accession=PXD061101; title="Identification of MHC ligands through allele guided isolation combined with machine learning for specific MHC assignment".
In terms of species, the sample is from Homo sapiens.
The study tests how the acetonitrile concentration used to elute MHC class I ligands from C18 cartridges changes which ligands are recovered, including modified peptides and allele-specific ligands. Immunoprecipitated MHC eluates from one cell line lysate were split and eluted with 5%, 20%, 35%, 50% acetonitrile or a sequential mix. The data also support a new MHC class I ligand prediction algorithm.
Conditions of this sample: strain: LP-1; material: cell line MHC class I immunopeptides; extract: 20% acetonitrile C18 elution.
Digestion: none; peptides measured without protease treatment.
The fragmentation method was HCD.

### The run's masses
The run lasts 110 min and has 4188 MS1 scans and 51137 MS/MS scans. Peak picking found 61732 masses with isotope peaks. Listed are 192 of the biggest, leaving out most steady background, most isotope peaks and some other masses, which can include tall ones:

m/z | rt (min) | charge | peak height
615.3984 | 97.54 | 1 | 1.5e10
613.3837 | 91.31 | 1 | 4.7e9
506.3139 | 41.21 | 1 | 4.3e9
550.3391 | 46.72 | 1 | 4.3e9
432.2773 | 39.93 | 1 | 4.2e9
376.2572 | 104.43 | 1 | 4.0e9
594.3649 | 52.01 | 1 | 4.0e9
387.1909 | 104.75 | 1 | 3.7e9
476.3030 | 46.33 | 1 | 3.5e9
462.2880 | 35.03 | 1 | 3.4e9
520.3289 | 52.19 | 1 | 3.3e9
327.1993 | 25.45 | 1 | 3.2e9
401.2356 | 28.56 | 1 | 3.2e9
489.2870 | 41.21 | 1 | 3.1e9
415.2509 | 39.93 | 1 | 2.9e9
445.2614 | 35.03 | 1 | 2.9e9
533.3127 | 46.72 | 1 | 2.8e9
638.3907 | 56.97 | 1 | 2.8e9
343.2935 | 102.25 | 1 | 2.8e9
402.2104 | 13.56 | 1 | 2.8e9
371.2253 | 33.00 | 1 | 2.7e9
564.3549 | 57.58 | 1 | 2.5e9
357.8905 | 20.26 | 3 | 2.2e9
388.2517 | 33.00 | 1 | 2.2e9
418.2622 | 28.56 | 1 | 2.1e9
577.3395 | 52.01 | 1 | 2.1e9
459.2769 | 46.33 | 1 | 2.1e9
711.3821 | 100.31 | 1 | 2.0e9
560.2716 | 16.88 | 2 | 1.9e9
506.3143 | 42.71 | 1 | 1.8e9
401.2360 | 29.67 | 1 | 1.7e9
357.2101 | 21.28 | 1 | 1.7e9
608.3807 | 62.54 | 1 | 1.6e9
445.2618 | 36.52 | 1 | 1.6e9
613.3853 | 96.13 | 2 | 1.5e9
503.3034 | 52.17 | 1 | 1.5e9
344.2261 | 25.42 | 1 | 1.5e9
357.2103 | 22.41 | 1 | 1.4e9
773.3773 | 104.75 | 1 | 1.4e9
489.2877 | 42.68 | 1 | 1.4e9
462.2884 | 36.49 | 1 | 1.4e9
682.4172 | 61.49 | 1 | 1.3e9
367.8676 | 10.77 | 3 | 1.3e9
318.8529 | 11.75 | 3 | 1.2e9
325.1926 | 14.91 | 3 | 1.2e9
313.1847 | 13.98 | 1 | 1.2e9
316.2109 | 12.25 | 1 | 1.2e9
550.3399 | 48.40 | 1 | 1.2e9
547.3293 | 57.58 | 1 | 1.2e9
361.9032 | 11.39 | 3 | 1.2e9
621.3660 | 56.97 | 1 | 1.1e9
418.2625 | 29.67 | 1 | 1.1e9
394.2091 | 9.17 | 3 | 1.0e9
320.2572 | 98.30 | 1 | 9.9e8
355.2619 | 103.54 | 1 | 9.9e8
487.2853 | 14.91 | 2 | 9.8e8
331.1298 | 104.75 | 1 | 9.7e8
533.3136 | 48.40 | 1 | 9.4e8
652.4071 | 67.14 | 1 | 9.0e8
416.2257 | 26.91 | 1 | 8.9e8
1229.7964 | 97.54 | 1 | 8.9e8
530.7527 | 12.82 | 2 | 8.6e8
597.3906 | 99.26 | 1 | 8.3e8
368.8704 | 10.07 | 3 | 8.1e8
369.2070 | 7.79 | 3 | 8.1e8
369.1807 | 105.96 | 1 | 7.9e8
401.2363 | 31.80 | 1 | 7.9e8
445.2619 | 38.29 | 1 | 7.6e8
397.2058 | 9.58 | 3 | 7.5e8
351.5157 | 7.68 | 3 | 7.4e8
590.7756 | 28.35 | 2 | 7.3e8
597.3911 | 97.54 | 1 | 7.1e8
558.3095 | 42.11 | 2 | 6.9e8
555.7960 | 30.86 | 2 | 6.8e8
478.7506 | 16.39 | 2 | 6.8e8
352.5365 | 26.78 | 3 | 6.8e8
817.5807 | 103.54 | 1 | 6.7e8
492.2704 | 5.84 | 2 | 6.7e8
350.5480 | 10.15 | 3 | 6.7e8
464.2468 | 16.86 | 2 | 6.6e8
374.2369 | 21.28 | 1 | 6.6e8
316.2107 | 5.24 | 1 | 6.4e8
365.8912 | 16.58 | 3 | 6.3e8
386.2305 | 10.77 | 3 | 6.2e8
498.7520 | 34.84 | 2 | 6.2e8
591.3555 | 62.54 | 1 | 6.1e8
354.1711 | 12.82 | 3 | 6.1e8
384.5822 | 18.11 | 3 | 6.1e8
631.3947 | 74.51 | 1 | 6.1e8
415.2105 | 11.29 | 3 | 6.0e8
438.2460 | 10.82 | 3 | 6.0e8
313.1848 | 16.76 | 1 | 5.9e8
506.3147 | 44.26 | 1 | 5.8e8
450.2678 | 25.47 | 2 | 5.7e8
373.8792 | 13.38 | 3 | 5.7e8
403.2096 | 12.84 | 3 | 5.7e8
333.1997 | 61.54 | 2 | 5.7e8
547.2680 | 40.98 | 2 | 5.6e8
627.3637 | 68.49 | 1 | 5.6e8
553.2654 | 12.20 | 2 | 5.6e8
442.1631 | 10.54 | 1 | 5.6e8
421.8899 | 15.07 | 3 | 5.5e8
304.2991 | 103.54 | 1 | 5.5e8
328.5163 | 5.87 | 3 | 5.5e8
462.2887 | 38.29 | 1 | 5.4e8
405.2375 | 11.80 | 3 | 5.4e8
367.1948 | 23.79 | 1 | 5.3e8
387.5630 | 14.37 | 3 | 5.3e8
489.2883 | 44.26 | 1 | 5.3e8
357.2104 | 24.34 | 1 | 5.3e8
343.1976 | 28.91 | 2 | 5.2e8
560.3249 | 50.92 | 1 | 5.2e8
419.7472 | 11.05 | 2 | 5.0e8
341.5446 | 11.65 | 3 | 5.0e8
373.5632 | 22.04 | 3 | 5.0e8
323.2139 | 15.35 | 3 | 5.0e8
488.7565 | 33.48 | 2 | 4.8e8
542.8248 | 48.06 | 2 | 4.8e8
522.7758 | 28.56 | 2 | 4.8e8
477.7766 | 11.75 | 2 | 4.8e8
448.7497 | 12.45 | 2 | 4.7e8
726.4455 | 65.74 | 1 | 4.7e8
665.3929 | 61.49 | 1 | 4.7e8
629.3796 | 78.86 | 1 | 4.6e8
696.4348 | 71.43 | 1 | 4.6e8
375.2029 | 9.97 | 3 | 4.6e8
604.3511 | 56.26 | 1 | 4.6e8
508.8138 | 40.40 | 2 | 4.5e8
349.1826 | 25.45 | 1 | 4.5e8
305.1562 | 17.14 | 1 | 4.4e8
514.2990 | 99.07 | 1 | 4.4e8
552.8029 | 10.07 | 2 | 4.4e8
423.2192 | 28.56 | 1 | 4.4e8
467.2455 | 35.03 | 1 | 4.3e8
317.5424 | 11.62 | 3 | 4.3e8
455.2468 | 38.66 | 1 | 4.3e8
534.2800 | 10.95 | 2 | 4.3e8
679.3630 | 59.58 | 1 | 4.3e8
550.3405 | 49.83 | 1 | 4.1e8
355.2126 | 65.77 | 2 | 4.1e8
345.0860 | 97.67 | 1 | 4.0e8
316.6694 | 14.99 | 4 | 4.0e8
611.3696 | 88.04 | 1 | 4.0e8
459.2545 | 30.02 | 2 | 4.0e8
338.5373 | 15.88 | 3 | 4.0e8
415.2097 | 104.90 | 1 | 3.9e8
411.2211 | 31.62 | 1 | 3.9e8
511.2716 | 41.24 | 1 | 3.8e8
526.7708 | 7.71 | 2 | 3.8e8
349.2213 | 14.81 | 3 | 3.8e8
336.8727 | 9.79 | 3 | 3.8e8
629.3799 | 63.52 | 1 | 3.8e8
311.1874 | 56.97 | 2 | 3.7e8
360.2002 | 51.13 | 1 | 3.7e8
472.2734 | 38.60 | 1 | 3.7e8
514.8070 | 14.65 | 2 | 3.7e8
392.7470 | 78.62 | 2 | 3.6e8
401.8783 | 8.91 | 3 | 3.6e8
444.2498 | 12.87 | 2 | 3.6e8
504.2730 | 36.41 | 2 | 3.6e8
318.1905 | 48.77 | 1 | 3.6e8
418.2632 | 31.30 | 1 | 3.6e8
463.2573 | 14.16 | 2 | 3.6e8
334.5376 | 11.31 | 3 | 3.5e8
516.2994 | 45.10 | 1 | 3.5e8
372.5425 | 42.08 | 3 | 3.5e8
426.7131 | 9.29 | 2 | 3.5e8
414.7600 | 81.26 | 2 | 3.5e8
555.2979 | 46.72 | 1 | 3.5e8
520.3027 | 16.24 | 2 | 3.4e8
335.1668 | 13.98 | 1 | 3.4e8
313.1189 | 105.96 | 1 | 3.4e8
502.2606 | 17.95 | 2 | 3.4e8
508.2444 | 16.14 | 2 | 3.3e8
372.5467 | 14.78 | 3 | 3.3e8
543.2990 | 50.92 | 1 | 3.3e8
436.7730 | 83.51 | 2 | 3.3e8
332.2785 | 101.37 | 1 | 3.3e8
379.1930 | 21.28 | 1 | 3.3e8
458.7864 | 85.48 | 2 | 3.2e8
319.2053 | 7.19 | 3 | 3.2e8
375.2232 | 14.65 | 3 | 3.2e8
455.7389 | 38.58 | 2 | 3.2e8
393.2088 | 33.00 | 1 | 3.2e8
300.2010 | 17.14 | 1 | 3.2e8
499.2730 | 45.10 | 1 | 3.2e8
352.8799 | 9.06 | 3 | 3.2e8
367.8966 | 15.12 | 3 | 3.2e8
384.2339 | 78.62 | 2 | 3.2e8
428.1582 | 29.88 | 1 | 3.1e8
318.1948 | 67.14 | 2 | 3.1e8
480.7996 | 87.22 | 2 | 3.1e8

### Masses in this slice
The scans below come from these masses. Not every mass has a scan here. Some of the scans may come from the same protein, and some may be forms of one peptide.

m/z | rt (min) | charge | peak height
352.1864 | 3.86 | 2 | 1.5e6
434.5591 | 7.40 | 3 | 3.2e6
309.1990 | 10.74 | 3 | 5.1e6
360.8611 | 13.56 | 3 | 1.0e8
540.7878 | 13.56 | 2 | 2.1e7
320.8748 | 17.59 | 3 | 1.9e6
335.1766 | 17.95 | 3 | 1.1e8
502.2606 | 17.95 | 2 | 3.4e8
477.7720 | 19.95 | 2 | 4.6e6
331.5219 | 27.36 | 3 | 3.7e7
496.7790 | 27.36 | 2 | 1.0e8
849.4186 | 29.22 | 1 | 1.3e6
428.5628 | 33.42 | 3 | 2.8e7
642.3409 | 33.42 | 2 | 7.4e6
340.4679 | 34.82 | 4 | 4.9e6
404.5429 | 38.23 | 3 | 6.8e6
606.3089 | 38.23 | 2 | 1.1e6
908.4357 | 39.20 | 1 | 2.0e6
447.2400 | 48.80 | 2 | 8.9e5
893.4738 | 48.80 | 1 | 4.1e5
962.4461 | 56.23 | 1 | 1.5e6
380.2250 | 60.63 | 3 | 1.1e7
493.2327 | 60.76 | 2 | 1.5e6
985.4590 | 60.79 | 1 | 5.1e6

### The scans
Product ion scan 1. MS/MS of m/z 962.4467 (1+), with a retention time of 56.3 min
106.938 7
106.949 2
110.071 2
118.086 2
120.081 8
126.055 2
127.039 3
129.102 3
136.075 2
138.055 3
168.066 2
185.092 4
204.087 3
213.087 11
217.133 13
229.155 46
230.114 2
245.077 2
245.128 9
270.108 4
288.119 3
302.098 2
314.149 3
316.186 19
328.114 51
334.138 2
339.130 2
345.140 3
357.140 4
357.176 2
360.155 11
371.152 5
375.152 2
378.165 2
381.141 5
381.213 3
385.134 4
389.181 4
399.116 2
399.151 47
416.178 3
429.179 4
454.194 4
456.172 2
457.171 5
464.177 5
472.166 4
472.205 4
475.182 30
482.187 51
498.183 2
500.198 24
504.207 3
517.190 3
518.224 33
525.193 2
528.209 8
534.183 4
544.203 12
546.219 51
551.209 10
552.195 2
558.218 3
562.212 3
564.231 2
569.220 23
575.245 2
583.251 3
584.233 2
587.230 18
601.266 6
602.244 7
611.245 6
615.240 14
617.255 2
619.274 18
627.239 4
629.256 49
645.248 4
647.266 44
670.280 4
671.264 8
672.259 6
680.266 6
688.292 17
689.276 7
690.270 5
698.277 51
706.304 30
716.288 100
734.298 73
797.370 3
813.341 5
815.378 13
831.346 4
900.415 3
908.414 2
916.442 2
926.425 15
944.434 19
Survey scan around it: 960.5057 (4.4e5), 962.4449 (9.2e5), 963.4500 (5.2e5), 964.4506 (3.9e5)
Assignments: 229.155: y2, 316.186: y3, 815.378: y8, 245.128: b2, 360.155: b3, 475.182: b4, 546.219: b5, 647.266: b6, 734.298: b7, 831.346: b8, 797.370: y8-H2O, 457.171: b4-H2O, 528.209: b5-H2O, 629.256: b6-H2O, 716.288: b7-H2O, 813.341: b8-H2O, 217.133: a2, 518.224: a5, 619.274: a6, 706.304: a7, 944.434: p-H2O, 185.092: int(SP), 213.087: int(PD), 270.108: int(DAT-H2O), 288.119: int(DAT), 302.098: int(DDA), 328.114: int(PDD), 357.176: int(ATSP), 375.152: int(DATS), 399.151: int(PDDA), 500.198: int(PDDAT), 587.230: int(PDDATS), 120.081: Imm-F
Candidates, best first:
  FPDDATSPL (0.99)
Source protein: Importin subunit alpha-1 (KPNA2, P52292)

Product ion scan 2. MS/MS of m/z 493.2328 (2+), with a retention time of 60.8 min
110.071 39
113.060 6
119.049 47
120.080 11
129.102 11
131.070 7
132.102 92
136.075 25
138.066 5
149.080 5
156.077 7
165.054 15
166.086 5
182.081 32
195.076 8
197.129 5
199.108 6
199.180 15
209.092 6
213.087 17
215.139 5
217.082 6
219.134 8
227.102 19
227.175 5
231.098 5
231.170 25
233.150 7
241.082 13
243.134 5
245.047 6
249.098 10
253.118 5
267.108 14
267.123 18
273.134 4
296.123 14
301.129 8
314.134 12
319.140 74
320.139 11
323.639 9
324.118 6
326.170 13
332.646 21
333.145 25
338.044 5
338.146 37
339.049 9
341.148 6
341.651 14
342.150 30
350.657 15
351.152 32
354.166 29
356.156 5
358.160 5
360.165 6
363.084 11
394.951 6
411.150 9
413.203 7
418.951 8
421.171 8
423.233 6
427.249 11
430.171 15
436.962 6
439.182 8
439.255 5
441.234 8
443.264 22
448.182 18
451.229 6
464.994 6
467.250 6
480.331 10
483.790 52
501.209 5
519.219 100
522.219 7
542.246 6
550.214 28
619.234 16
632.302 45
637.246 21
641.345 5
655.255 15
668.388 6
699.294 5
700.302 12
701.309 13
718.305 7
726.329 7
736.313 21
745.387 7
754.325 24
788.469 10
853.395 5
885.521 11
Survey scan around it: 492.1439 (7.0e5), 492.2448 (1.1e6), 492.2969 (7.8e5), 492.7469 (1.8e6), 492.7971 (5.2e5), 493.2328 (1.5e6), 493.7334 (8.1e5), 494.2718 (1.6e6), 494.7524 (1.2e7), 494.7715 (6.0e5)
Assignments: 182.081: y1, 319.140: y2, 448.182: y3, 519.219: y4, 632.302: y5, 745.387: y6, 241.082: b2, 354.166: b3, 467.250: b4, 301.129: y2-H2O, 430.171: y3-H2O, 501.209: y4-H2O, 213.087: a2, 326.170: a3, 439.255: a4, 338.146: int(AEH), 451.229: int(LAEH), 110.071: Imm-H, 136.075: Imm-Y
Candidates, best first:
  (-17.03)-QELLAEHY (0.99)
Source protein: Protein BTG1 (BTG1, P62324)

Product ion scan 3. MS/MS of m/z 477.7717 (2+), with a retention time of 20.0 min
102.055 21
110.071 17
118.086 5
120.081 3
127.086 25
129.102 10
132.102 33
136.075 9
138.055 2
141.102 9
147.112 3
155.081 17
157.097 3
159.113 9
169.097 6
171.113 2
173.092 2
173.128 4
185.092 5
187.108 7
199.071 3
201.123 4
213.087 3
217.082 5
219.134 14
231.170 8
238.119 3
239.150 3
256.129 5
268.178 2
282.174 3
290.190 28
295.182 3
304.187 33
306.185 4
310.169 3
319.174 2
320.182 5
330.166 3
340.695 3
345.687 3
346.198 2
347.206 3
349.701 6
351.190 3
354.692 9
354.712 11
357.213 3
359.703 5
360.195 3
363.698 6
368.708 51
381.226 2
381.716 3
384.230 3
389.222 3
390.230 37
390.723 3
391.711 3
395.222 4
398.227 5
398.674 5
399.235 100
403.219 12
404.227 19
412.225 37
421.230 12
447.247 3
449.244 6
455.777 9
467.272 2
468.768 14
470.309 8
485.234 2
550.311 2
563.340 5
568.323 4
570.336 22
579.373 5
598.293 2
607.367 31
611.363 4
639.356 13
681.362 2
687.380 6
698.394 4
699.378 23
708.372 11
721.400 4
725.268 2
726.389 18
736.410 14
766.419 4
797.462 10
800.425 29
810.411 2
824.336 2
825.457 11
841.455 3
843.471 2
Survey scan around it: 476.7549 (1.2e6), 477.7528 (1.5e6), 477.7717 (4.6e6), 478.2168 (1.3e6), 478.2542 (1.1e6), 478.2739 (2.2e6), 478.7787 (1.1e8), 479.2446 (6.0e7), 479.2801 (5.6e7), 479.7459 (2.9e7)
Assignments: 132.102: y1, 219.134: y2, 485.234: y4, 470.309: b4, 607.367: b5, 304.187: b5^2, 736.410: b6, 368.708: b6^2, 412.225: b7^2, 201.123: y2-H2O, 330.166: y3-H2O, 681.362: y6-H2O, 239.150: b2-NH3, 295.182: b5-H2O^2, 359.703: b6-H2O^2, 360.195: b6-NH3^2, 403.219: b7-H2O^2, 579.373: a5, 468.768: p-H2O^2, 102.055: Imm-E, 110.071: Imm-H
Candidates, best first:
  VRLTHESL (0.80)
Source protein: Exocyst complex component 2 (EXOC2, Q96KP1), if the peptide is right

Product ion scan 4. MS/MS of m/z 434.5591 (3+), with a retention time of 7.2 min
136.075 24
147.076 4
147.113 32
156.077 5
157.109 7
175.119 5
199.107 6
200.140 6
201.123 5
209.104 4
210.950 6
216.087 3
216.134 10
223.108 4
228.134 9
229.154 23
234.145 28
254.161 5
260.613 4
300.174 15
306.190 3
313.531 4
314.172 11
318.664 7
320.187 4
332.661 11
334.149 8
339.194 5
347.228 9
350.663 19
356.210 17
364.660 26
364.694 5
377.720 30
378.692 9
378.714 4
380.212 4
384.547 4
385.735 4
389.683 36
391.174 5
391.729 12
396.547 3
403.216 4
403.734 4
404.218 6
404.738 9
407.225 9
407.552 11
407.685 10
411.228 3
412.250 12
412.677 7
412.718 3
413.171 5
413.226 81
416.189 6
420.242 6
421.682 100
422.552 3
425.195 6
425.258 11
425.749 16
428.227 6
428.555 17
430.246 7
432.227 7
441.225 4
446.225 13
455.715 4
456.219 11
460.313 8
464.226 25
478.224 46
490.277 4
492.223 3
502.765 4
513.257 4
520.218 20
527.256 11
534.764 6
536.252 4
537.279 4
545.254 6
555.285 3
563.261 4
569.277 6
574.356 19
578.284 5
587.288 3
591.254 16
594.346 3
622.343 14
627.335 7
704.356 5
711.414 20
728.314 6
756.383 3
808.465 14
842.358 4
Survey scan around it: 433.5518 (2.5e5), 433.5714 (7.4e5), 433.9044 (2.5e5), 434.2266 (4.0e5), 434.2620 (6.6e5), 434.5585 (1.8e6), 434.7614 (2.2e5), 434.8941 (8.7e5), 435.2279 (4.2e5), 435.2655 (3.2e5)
Assignments: 147.113: y1, 234.145: y2, 347.228: y3, 460.313: y4, 574.356: y5, 711.414: y6, 356.210: y6^2, 391.729: y7^2, 391.174: b3, 520.218: b4, 260.613: b4^2, 591.254: b5, 728.314: b6, 364.660: b6^2, 842.358: b7, 421.682: b7^2, 478.224: b8^2, 534.764: b9^2, 578.284: b10^2, 216.134: y2-H2O, 456.219: b4-CH4SO, 527.256: b5-CH4SO, 412.677: b7-H2O^2, 413.171: b7-NH3^2, 569.277: b10-H2O^2, 492.223: a4, 563.261: a5, 413.226: p-CH4SO^3, 428.555: p-H2O^3
Candidates, best first:
  RSM(+15.99)EAHNILSK (0.99)
Source protein: RNA polymerase II subunit A C-terminal domain phosphatase SSU72 (SSU72, Q9NP77)

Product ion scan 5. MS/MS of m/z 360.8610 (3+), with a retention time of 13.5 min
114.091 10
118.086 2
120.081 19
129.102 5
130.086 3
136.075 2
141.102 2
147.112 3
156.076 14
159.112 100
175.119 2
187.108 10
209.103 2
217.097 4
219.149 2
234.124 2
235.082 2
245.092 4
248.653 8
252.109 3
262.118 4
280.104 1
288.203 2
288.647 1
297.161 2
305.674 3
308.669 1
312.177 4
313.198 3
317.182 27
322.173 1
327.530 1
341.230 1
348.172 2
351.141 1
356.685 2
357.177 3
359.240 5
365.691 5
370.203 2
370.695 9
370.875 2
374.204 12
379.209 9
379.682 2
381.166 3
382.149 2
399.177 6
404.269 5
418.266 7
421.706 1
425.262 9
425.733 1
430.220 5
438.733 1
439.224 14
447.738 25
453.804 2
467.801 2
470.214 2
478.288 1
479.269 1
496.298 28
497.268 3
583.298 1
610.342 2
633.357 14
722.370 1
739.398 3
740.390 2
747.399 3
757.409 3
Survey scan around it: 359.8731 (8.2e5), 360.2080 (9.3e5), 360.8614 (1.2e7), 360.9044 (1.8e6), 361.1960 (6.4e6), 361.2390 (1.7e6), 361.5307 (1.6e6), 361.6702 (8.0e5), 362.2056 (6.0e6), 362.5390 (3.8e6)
Assignments: 156.076: y1, 312.177: y2, 425.262: y3, 496.298: y4, 248.653: y4^2, 633.357: y5, 317.182: y5^2, 747.399: y6, 374.204: y6^2, 447.738: y7^2, 497.268: y8^2, 187.108: b2, 478.288: y4-H2O, 479.269: y4-NH3, 308.669: y5-NH3^2, 365.691: y6-NH3^2, 439.224: y7-NH3^2, 159.112: a2, 209.103: int(HA), 234.124: int(FN-CO), 252.109: int(NH), 262.118: int(FN), 341.230: int(AIR), 399.177: int(FNH), 470.214: int(FNHA), 120.081: Imm-F
Candidates, best first:
  SVFNHAIRH (0.99)
Source protein: Cytoplasmic FMR1-interacting protein 1 (CYFIP1, Q7L576)

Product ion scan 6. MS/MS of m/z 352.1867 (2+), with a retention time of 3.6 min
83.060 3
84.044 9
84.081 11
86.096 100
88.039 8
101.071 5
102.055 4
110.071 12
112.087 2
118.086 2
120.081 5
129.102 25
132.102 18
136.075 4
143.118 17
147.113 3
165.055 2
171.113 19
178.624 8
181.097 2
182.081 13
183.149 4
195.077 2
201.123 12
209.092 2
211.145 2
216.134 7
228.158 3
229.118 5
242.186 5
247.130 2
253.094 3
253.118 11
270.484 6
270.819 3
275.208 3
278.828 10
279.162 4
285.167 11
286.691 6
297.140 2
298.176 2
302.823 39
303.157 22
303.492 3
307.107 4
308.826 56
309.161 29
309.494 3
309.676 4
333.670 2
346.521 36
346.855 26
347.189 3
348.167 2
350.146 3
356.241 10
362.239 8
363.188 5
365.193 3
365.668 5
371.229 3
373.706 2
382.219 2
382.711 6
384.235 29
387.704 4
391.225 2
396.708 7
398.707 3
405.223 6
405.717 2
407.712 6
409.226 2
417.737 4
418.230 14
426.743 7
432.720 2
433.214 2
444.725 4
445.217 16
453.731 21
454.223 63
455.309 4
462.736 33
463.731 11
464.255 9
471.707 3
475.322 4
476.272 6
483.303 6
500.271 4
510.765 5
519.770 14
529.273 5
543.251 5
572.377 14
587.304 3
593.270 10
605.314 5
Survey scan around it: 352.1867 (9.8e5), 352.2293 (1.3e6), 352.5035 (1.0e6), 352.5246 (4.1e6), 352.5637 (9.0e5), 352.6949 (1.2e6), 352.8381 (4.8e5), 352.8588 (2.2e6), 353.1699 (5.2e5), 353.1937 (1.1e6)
Assignments: none
Candidates, best first: no confident match

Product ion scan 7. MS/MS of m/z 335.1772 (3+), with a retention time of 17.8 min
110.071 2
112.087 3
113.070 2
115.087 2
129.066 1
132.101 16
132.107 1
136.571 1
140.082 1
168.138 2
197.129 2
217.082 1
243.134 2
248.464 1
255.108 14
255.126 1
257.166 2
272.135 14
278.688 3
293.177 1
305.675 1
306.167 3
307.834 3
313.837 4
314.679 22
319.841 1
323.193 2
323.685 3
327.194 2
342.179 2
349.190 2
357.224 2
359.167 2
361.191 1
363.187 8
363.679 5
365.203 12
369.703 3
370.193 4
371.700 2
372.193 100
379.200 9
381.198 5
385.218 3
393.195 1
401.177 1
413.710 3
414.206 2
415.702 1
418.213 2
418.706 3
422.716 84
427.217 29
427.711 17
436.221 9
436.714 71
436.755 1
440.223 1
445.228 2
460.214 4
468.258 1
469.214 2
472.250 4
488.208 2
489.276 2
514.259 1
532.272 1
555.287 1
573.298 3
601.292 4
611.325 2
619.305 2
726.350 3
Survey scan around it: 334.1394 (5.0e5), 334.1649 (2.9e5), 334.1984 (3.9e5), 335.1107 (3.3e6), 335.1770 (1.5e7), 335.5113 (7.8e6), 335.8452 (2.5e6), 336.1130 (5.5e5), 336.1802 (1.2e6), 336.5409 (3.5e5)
Assignments: 132.101: y1, 532.272: y4, 619.305: y5, 272.135: b2, 136.571: b2^2, 385.218: b3, 472.250: b4, 314.679: b5^2, 372.193: b6^2, 436.714: b7^2, 243.134: y2-H2O, 514.259: y4-H2O, 601.292: y5-H2O, 255.108: b2-NH3, 611.325: b5-NH3, 305.675: b5-H2O^2, 306.167: b5-NH3^2, 726.350: b6-NH3, 363.187: b6-H2O^2, 363.679: b6-NH3^2, 427.711: b7-H2O^2, 357.224: a3, 359.167: int(SRD), 401.177: int(RDE), 488.208: int(SRDE), 112.087: Imm-R-NH3
Candidates, best first:
  DRLSRDEL (0.99)
Source protein: Collagen alpha-1(VI) chain (COL6A1, P12109)

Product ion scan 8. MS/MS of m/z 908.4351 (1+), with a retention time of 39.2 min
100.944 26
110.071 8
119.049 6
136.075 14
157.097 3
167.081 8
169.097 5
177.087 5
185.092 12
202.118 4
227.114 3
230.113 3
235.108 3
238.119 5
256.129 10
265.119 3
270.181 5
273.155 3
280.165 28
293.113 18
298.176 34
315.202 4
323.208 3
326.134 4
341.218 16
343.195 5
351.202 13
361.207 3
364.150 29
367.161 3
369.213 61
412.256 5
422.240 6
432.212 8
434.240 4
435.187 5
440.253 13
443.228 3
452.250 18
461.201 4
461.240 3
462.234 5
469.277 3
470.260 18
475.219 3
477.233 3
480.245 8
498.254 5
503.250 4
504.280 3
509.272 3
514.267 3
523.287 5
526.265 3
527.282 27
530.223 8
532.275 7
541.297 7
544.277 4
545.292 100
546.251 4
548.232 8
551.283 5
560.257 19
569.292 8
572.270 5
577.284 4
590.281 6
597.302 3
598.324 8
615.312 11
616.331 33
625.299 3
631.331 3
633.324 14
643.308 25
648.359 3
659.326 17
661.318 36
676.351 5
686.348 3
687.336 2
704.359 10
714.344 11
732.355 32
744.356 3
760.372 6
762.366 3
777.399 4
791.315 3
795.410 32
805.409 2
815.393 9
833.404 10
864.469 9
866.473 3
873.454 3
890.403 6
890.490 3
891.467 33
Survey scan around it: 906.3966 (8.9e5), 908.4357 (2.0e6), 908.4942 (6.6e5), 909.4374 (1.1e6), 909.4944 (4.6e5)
Assignments: 177.087: y2, 361.207: y4, 545.292: y6, 616.331: y7, 293.113: b2, 364.150: b3, 461.201: b4, 548.232: b5, 661.318: b6, 732.355: b7, 833.404: b8, 230.113: y3-H2O, 343.195: y4-H2O, 527.282: y6-H2O, 598.324: y7-H2O, 530.223: b5-H2O, 643.308: b6-H2O, 714.344: b7-H2O, 815.393: b8-H2O, 265.119: a2, 633.324: a6, 704.359: a7, 805.409: a8, 238.119: int(APS-H2O), 256.129: int(APS), 280.165: int(PSL-H2O), 298.176: int(PSL), 369.213: int(APSL), 470.260: int(PSLAT), 136.075: Imm-Y
Candidates, best first:
  YEAPSLATG (0.99)
Source protein: Proteasome subunit beta type-4 (PSMB4, P28070)

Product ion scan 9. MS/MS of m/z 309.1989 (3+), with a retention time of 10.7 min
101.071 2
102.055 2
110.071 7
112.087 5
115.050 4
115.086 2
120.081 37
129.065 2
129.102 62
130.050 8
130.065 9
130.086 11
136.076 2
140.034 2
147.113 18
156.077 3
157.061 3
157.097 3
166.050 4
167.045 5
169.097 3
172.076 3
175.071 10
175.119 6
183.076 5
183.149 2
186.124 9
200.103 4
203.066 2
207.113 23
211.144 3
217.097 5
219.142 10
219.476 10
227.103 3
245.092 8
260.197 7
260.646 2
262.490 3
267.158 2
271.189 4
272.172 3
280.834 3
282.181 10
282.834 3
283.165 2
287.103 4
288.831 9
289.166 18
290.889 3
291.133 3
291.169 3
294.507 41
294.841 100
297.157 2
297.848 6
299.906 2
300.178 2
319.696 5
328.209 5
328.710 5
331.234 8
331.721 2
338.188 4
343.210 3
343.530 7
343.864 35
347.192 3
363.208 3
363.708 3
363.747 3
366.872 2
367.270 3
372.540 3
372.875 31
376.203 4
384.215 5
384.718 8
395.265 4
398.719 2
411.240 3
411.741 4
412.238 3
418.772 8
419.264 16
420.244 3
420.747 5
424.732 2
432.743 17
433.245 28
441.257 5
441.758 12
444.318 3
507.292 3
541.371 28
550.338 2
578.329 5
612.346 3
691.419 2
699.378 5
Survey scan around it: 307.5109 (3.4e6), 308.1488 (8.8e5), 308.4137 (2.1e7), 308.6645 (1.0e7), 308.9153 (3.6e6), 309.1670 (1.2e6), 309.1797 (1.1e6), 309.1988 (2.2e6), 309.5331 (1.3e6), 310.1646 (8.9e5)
Assignments: 147.113: y1, 260.197: y2, 331.234: y3, 444.318: y4, 541.371: y5, 271.189: y5^2, 363.747: y7^2, 200.103: b2, 129.102: y1-H2O, 130.086: y1-NH3, 419.264: y8-NH3^2, 183.076: b2-NH3, 578.329: b6-NH3, 101.071: Imm-Q
Candidates, best first:
  AQGKPLALK (0.90)
Source protein: Ran GTPase-activating protein 1 (RANGAP1, P46060)

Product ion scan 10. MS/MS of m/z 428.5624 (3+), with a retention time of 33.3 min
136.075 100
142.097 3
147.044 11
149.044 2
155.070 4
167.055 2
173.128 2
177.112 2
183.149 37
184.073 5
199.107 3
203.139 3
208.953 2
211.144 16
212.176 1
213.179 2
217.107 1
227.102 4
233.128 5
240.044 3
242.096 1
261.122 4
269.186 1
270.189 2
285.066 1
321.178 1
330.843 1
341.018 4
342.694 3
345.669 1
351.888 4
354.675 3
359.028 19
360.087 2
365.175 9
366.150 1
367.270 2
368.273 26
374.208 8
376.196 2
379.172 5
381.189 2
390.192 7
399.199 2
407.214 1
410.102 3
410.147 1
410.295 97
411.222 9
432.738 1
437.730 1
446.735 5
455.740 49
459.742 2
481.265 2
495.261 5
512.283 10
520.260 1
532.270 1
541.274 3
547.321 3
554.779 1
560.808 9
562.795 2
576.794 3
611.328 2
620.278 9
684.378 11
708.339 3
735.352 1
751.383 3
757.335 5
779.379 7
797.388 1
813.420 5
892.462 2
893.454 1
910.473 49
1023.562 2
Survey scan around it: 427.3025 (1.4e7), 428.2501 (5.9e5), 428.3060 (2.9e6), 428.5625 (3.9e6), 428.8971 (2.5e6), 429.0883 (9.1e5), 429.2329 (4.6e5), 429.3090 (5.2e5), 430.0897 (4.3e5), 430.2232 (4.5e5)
Assignments: 203.139: y2, 547.321: y5, 684.378: y6, 342.694: y6^2, 813.420: y7, 407.214: y7^2, 910.473: y8, 455.740: y8^2, 1023.562: y9, 512.283: y9^2, 560.808: y10^2, 261.122: b2, 374.208: b3, 893.454: b7, 541.274: b9^2, 576.794: b10^2, 892.462: y8-H2O, 446.735: y8-H2O^2, 532.270: b9-H2O^2, 233.128: a2, 183.149: int(PL-CO), 199.107: int(PE-CO), 211.144: int(PL), 227.102: int(PE), 520.260: int(PEHR), 708.339: int(PEHRST), 136.075: Imm-Y
Candidates, best first:
  YPLPEHRSTAL (0.99)
Source protein: WASH complex subunit 5 (WASHC5, Q12768)

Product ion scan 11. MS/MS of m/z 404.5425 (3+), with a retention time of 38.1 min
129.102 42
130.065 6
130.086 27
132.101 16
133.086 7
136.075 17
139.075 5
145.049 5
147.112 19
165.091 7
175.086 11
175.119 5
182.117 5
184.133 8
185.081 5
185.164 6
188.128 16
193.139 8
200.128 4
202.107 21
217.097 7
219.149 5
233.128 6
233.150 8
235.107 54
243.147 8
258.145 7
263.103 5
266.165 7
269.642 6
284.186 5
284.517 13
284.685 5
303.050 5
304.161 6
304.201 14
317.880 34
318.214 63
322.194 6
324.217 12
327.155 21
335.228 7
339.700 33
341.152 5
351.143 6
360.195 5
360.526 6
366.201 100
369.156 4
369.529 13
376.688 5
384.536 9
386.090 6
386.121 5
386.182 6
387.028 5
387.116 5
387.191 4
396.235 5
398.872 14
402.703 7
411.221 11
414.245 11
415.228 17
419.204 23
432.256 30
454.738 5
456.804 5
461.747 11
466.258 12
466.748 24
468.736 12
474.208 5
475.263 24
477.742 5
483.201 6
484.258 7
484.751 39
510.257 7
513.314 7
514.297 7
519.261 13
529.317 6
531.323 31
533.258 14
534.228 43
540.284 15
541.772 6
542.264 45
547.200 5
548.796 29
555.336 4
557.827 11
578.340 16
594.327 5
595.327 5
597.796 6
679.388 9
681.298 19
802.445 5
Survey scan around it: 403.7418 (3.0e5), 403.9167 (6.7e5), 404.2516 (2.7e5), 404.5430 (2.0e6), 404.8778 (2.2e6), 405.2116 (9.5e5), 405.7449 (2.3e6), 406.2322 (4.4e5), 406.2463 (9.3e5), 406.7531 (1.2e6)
Assignments: 147.112: y1, 432.256: y3, 531.323: y4, 266.165: y4^2, 339.700: y5^2, 475.263: y7^2, 548.796: y8^2, 366.201: y8^3, 263.103: b2, 419.204: b3, 534.228: b4, 681.298: b5, 341.152: b5^2, 468.736: b7^2, 533.258: b8^2, 129.102: y1-H2O, 130.086: y1-NH3, 258.145: y2-H2O, 414.245: y3-H2O, 415.228: y3-NH3, 513.314: y4-H2O, 514.297: y4-NH3, 466.258: y7-H2O^2, 466.748: y7-NH3^2, 540.284: y8-NH3^2, 235.107: a2
Candidates, best first:
  DFRDFVREK (0.99)
Source protein: Inactive C-alpha-formylglycine-generating enzyme 2 (SUMF2, Q8NBJ7)

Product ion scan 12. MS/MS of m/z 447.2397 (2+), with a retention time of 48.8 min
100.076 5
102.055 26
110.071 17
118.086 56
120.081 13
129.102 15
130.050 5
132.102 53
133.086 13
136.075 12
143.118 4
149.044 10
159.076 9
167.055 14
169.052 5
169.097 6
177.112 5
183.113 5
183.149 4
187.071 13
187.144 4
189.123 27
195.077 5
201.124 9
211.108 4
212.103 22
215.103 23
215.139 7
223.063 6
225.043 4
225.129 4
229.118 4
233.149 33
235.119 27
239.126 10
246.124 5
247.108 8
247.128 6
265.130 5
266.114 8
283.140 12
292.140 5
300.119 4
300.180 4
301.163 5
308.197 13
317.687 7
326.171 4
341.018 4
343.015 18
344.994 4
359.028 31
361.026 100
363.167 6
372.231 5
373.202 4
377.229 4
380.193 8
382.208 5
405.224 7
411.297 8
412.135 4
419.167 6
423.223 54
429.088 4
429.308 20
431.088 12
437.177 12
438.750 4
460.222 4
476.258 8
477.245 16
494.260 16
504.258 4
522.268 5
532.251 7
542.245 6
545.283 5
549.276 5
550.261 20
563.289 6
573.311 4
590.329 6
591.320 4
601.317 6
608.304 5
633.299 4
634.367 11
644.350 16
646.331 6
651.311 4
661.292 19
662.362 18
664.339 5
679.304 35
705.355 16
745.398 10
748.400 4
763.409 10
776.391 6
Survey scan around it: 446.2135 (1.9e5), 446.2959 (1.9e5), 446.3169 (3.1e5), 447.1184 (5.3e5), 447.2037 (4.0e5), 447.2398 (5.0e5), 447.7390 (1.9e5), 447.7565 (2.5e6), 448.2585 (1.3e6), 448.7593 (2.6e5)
Assignments: 118.086: y1, 189.123: y2, 212.103: b2, 283.140: b3, 380.193: b4, 477.245: b5, 590.329: b6, 705.355: b7, 776.391: b8, 100.076: y1-H2O, 195.077: b2-NH3, 265.130: b3-H2O, 266.114: b3-NH3, 363.167: b4-NH3, 460.222: b5-NH3, 748.400: a8
Candidates, best first:
  NPAPPIDAV (0.99)
Source protein: Importin subunit alpha-1 (KPNA2, P52292)

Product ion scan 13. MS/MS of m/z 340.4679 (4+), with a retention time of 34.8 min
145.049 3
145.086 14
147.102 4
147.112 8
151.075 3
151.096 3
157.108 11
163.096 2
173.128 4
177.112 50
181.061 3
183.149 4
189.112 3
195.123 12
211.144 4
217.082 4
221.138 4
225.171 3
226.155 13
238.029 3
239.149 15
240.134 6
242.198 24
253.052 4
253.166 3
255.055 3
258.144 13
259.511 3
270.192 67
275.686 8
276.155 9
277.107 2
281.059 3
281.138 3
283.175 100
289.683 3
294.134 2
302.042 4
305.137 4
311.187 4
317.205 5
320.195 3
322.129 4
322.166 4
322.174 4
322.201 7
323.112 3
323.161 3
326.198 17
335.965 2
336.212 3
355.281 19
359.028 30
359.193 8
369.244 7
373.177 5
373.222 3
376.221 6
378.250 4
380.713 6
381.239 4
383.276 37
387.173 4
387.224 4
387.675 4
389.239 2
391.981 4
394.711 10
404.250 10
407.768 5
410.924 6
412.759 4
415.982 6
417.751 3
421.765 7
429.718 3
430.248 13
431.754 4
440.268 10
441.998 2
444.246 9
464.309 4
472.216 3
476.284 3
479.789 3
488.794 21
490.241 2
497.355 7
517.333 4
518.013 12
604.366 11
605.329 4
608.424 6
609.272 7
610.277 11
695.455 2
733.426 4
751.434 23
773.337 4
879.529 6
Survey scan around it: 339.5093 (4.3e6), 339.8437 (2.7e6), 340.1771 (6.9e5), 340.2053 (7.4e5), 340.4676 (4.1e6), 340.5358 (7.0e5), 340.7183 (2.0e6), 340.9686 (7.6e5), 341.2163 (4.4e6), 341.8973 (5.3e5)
Assignments: 147.112: y1, 276.155: y2, 404.250: y3, 517.333: y4, 604.366: y5, 751.434: y6, 376.221: y6^2, 879.529: y7, 440.268: y7^2, 488.794: y8^2, 326.198: y8^3, 270.192: b2, 383.276: b3, 608.424: b5, 378.250: b6^2, 421.765: b7^2, 258.144: y2-H2O, 387.224: y3-NH3, 733.426: y6-H2O, 431.754: y7-NH3^2, 479.789: y8-H2O^2, 253.166: b2-NH3, 369.244: b6-H2O^2, 412.759: b7-H2O^2, 242.198: a2, 355.281: a3, 335.965: p-H2O^4, 336.212: p-NH3^4, 373.222: int(PKF), 476.284: int(KFSL)
Candidates, best first:
  RLLPKFSLKEK (0.99)
Source protein: Condensin-2 complex subunit D3 (NCAPD3, P42695)

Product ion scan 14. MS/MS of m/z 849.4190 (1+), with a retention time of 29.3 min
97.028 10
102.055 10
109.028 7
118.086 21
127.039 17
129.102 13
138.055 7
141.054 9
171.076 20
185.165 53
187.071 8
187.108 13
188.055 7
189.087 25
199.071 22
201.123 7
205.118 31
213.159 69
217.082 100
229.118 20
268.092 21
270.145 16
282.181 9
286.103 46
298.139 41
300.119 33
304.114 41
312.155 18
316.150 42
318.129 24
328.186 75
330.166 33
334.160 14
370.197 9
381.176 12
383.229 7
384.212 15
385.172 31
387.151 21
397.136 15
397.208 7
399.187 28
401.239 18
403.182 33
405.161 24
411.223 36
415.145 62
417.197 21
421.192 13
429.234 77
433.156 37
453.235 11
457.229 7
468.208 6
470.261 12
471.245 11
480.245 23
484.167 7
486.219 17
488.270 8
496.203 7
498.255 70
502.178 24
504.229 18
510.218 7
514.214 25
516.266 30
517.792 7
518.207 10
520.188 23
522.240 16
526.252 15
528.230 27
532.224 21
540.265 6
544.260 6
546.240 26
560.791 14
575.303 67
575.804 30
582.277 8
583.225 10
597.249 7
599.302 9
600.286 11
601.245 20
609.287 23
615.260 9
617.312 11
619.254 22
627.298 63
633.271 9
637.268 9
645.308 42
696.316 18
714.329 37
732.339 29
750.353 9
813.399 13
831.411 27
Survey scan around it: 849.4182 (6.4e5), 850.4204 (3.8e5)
Assignments: 118.086: y1, 205.118: y2, 334.160: y3, 421.192: y4, 522.240: y5, 637.268: y6, 750.353: y7, 213.159: b2, 328.186: b3, 429.234: b4, 516.266: b5, 645.308: b6, 732.339: b7, 187.108: y2-H2O, 316.150: y3-H2O, 403.182: y4-H2O, 504.229: y5-H2O, 619.254: y6-H2O, 411.223: b4-H2O, 498.255: b5-H2O, 627.298: b6-H2O, 714.329: b7-H2O, 185.165: a2, 401.239: a4, 488.270: a5, 617.312: a6, 831.411: p-H2O, 286.103: int(DTS-H2O), 300.119: int(TSE-H2O), 304.114: int(DTS), 312.155: int(LDT-H2O), 318.129: int(TSE), 330.166: int(LDT), 405.161: int(TSES), 417.197: int(LDTS), 433.156: int(DTSE), 102.055: Imm-E
Candidates, best first:
  VLDTSESV (0.99)
Source protein: Collagen alpha-1(VI) chain (COL6A1, P12109) (or a close relative)

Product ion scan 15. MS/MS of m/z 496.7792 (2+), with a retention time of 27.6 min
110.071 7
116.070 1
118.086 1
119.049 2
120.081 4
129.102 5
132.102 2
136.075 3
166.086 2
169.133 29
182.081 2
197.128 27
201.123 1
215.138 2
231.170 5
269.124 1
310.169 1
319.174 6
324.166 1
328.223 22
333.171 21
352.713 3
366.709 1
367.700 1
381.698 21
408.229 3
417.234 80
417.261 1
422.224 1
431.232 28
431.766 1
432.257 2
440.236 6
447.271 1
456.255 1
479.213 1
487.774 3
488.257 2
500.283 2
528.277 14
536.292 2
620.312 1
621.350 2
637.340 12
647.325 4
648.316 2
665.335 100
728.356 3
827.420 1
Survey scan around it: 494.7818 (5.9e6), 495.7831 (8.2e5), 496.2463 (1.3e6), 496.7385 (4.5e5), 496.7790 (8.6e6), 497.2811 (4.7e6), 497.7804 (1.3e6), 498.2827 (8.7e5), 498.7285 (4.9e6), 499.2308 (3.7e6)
Assignments: 132.102: y1, 231.170: y2, 328.223: y3, 432.257: y7^2, 528.277: b4, 665.335: b5, 333.171: b5^2, 381.698: b6^2, 431.232: b7^2, 447.271: y4-H2O, 269.124: b2-NH3, 647.325: b5-H2O, 324.166: b5-H2O^2, 422.224: b7-H2O^2, 500.283: a4, 637.340: a5, 487.774: p-H2O^2, 169.133: int(PV-CO), 197.128: int(PV), 536.292: int(RLEH), 110.071: Imm-H
Candidates, best first:
  ERLEHPVL (0.99)
Source protein: Inactive C-alpha-formylglycine-generating enzyme 2 (SUMF2, Q8NBJ7)

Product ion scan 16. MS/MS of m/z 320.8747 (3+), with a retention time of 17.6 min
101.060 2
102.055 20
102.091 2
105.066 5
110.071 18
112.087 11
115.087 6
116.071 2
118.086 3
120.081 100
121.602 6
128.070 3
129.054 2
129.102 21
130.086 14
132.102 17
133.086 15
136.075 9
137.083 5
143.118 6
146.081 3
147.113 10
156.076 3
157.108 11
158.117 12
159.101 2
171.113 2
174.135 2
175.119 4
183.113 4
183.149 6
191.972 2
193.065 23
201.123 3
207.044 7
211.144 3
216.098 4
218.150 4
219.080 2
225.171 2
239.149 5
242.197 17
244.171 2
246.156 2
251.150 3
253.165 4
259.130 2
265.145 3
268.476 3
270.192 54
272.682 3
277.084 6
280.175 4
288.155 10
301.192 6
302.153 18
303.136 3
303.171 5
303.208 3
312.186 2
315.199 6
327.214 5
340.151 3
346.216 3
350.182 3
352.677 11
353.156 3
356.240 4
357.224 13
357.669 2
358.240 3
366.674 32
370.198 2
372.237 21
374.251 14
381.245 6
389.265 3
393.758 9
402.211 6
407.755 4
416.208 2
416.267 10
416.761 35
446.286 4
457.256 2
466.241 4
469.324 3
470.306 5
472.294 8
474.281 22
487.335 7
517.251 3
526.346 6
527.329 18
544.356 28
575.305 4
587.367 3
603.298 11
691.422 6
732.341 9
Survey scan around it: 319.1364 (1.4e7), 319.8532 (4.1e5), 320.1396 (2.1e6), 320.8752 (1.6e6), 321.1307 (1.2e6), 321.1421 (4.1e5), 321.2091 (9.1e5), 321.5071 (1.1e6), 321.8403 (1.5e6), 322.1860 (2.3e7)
Assignments: 147.113: y1, 218.150: y2, 374.251: y3, 487.335: y4, 244.171: y4^2, 544.356: y5, 272.682: y5^2, 691.422: y6, 346.216: y6^2, 270.192: b2, 474.281: b4, 587.367: b5, 372.237: b6^2, 407.755: b7^2, 129.102: y1-H2O, 130.086: y1-NH3, 201.123: y2-NH3, 356.240: y3-H2O, 357.224: y3-NH3, 469.324: y4-H2O, 470.306: y4-NH3, 527.329: y5-NH3, 253.165: b2-NH3, 457.256: b4-NH3, 242.197: a2, 389.265: a3, 446.286: a4, 315.199: p-NH3^3, 143.118: int(GI-CO), 171.113: int(GI), 327.214: int(GIR), 112.087: Imm-R-NH3, 120.081: Imm-F
Candidates, best first:
  RLFGIRAK (0.99)
Source protein: Large ribosomal subunit protein eL13 (RPL13, P26373)

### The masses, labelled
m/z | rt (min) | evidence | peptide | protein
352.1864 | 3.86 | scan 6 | unknown | -
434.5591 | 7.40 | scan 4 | RSM(+15.99)EAHNILSK | SSU72
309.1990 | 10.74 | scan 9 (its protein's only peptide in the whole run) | AQGKPLALK | RANGAP1 (rests on one peptide)
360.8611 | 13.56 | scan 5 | SVFNHAIRH | CYFIP1
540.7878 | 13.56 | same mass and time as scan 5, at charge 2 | SVFNHAIRH | CYFIP1
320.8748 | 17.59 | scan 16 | RLFGIRAK | RPL13
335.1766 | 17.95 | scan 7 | DRLSRDEL | COL6A1
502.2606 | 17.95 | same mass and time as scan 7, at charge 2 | DRLSRDEL | COL6A1
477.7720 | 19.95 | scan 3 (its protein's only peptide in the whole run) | VRLTHESL (uncertain) | EXOC2, if the peptide is right (rests on one peptide)
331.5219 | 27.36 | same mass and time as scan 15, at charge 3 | ERLEHPVL | SUMF2
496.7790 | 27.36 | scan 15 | ERLEHPVL | SUMF2
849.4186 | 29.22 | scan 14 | VLDTSESV | COL6A1 (or a close relative)
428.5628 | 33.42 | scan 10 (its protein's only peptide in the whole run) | YPLPEHRSTAL | WASHC5 (rests on one peptide)
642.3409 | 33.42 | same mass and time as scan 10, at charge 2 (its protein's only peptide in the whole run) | YPLPEHRSTAL | WASHC5 (rests on one peptide)
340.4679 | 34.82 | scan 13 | RLLPKFSLKEK | NCAPD3
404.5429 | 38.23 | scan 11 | DFRDFVREK | SUMF2
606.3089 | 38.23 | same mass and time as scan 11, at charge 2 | DFRDFVREK | SUMF2
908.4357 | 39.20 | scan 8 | YEAPSLATG | PSMB4
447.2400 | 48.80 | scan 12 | NPAPPIDAV | KPNA2
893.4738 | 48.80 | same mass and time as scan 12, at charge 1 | NPAPPIDAV | KPNA2
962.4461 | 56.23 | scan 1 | FPDDATSPL | KPNA2
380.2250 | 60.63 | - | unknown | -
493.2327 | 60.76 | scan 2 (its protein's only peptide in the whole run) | (-17.03)-QELLAEHY | BTG1 (rests on one peptide)
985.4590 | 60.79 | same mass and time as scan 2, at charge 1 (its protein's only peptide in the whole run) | (-17.03)-QELLAEHY | BTG1 (rests on one peptide)

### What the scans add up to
- Scans 1 and 12: 2 peptides of Importin subunit alpha-1 (KPNA2, P52292). These scans cover residues 56-64 and 241-249 of its 529 residues.
- Scans 7 and 14: 2 peptides of Collagen alpha-1(VI) chain (COL6A1, P12109). These scans cover residues 41-48 and 643-650 of its 1028 residues. 1 of the peptides could also come from a close relative.
- Scans 11 and 15: 2 peptides of Inactive C-alpha-formylglycine-generating enzyme 2 (SUMF2, Q8NBJ7). These scans cover residues 73-81 and 138-145 of its 301 residues.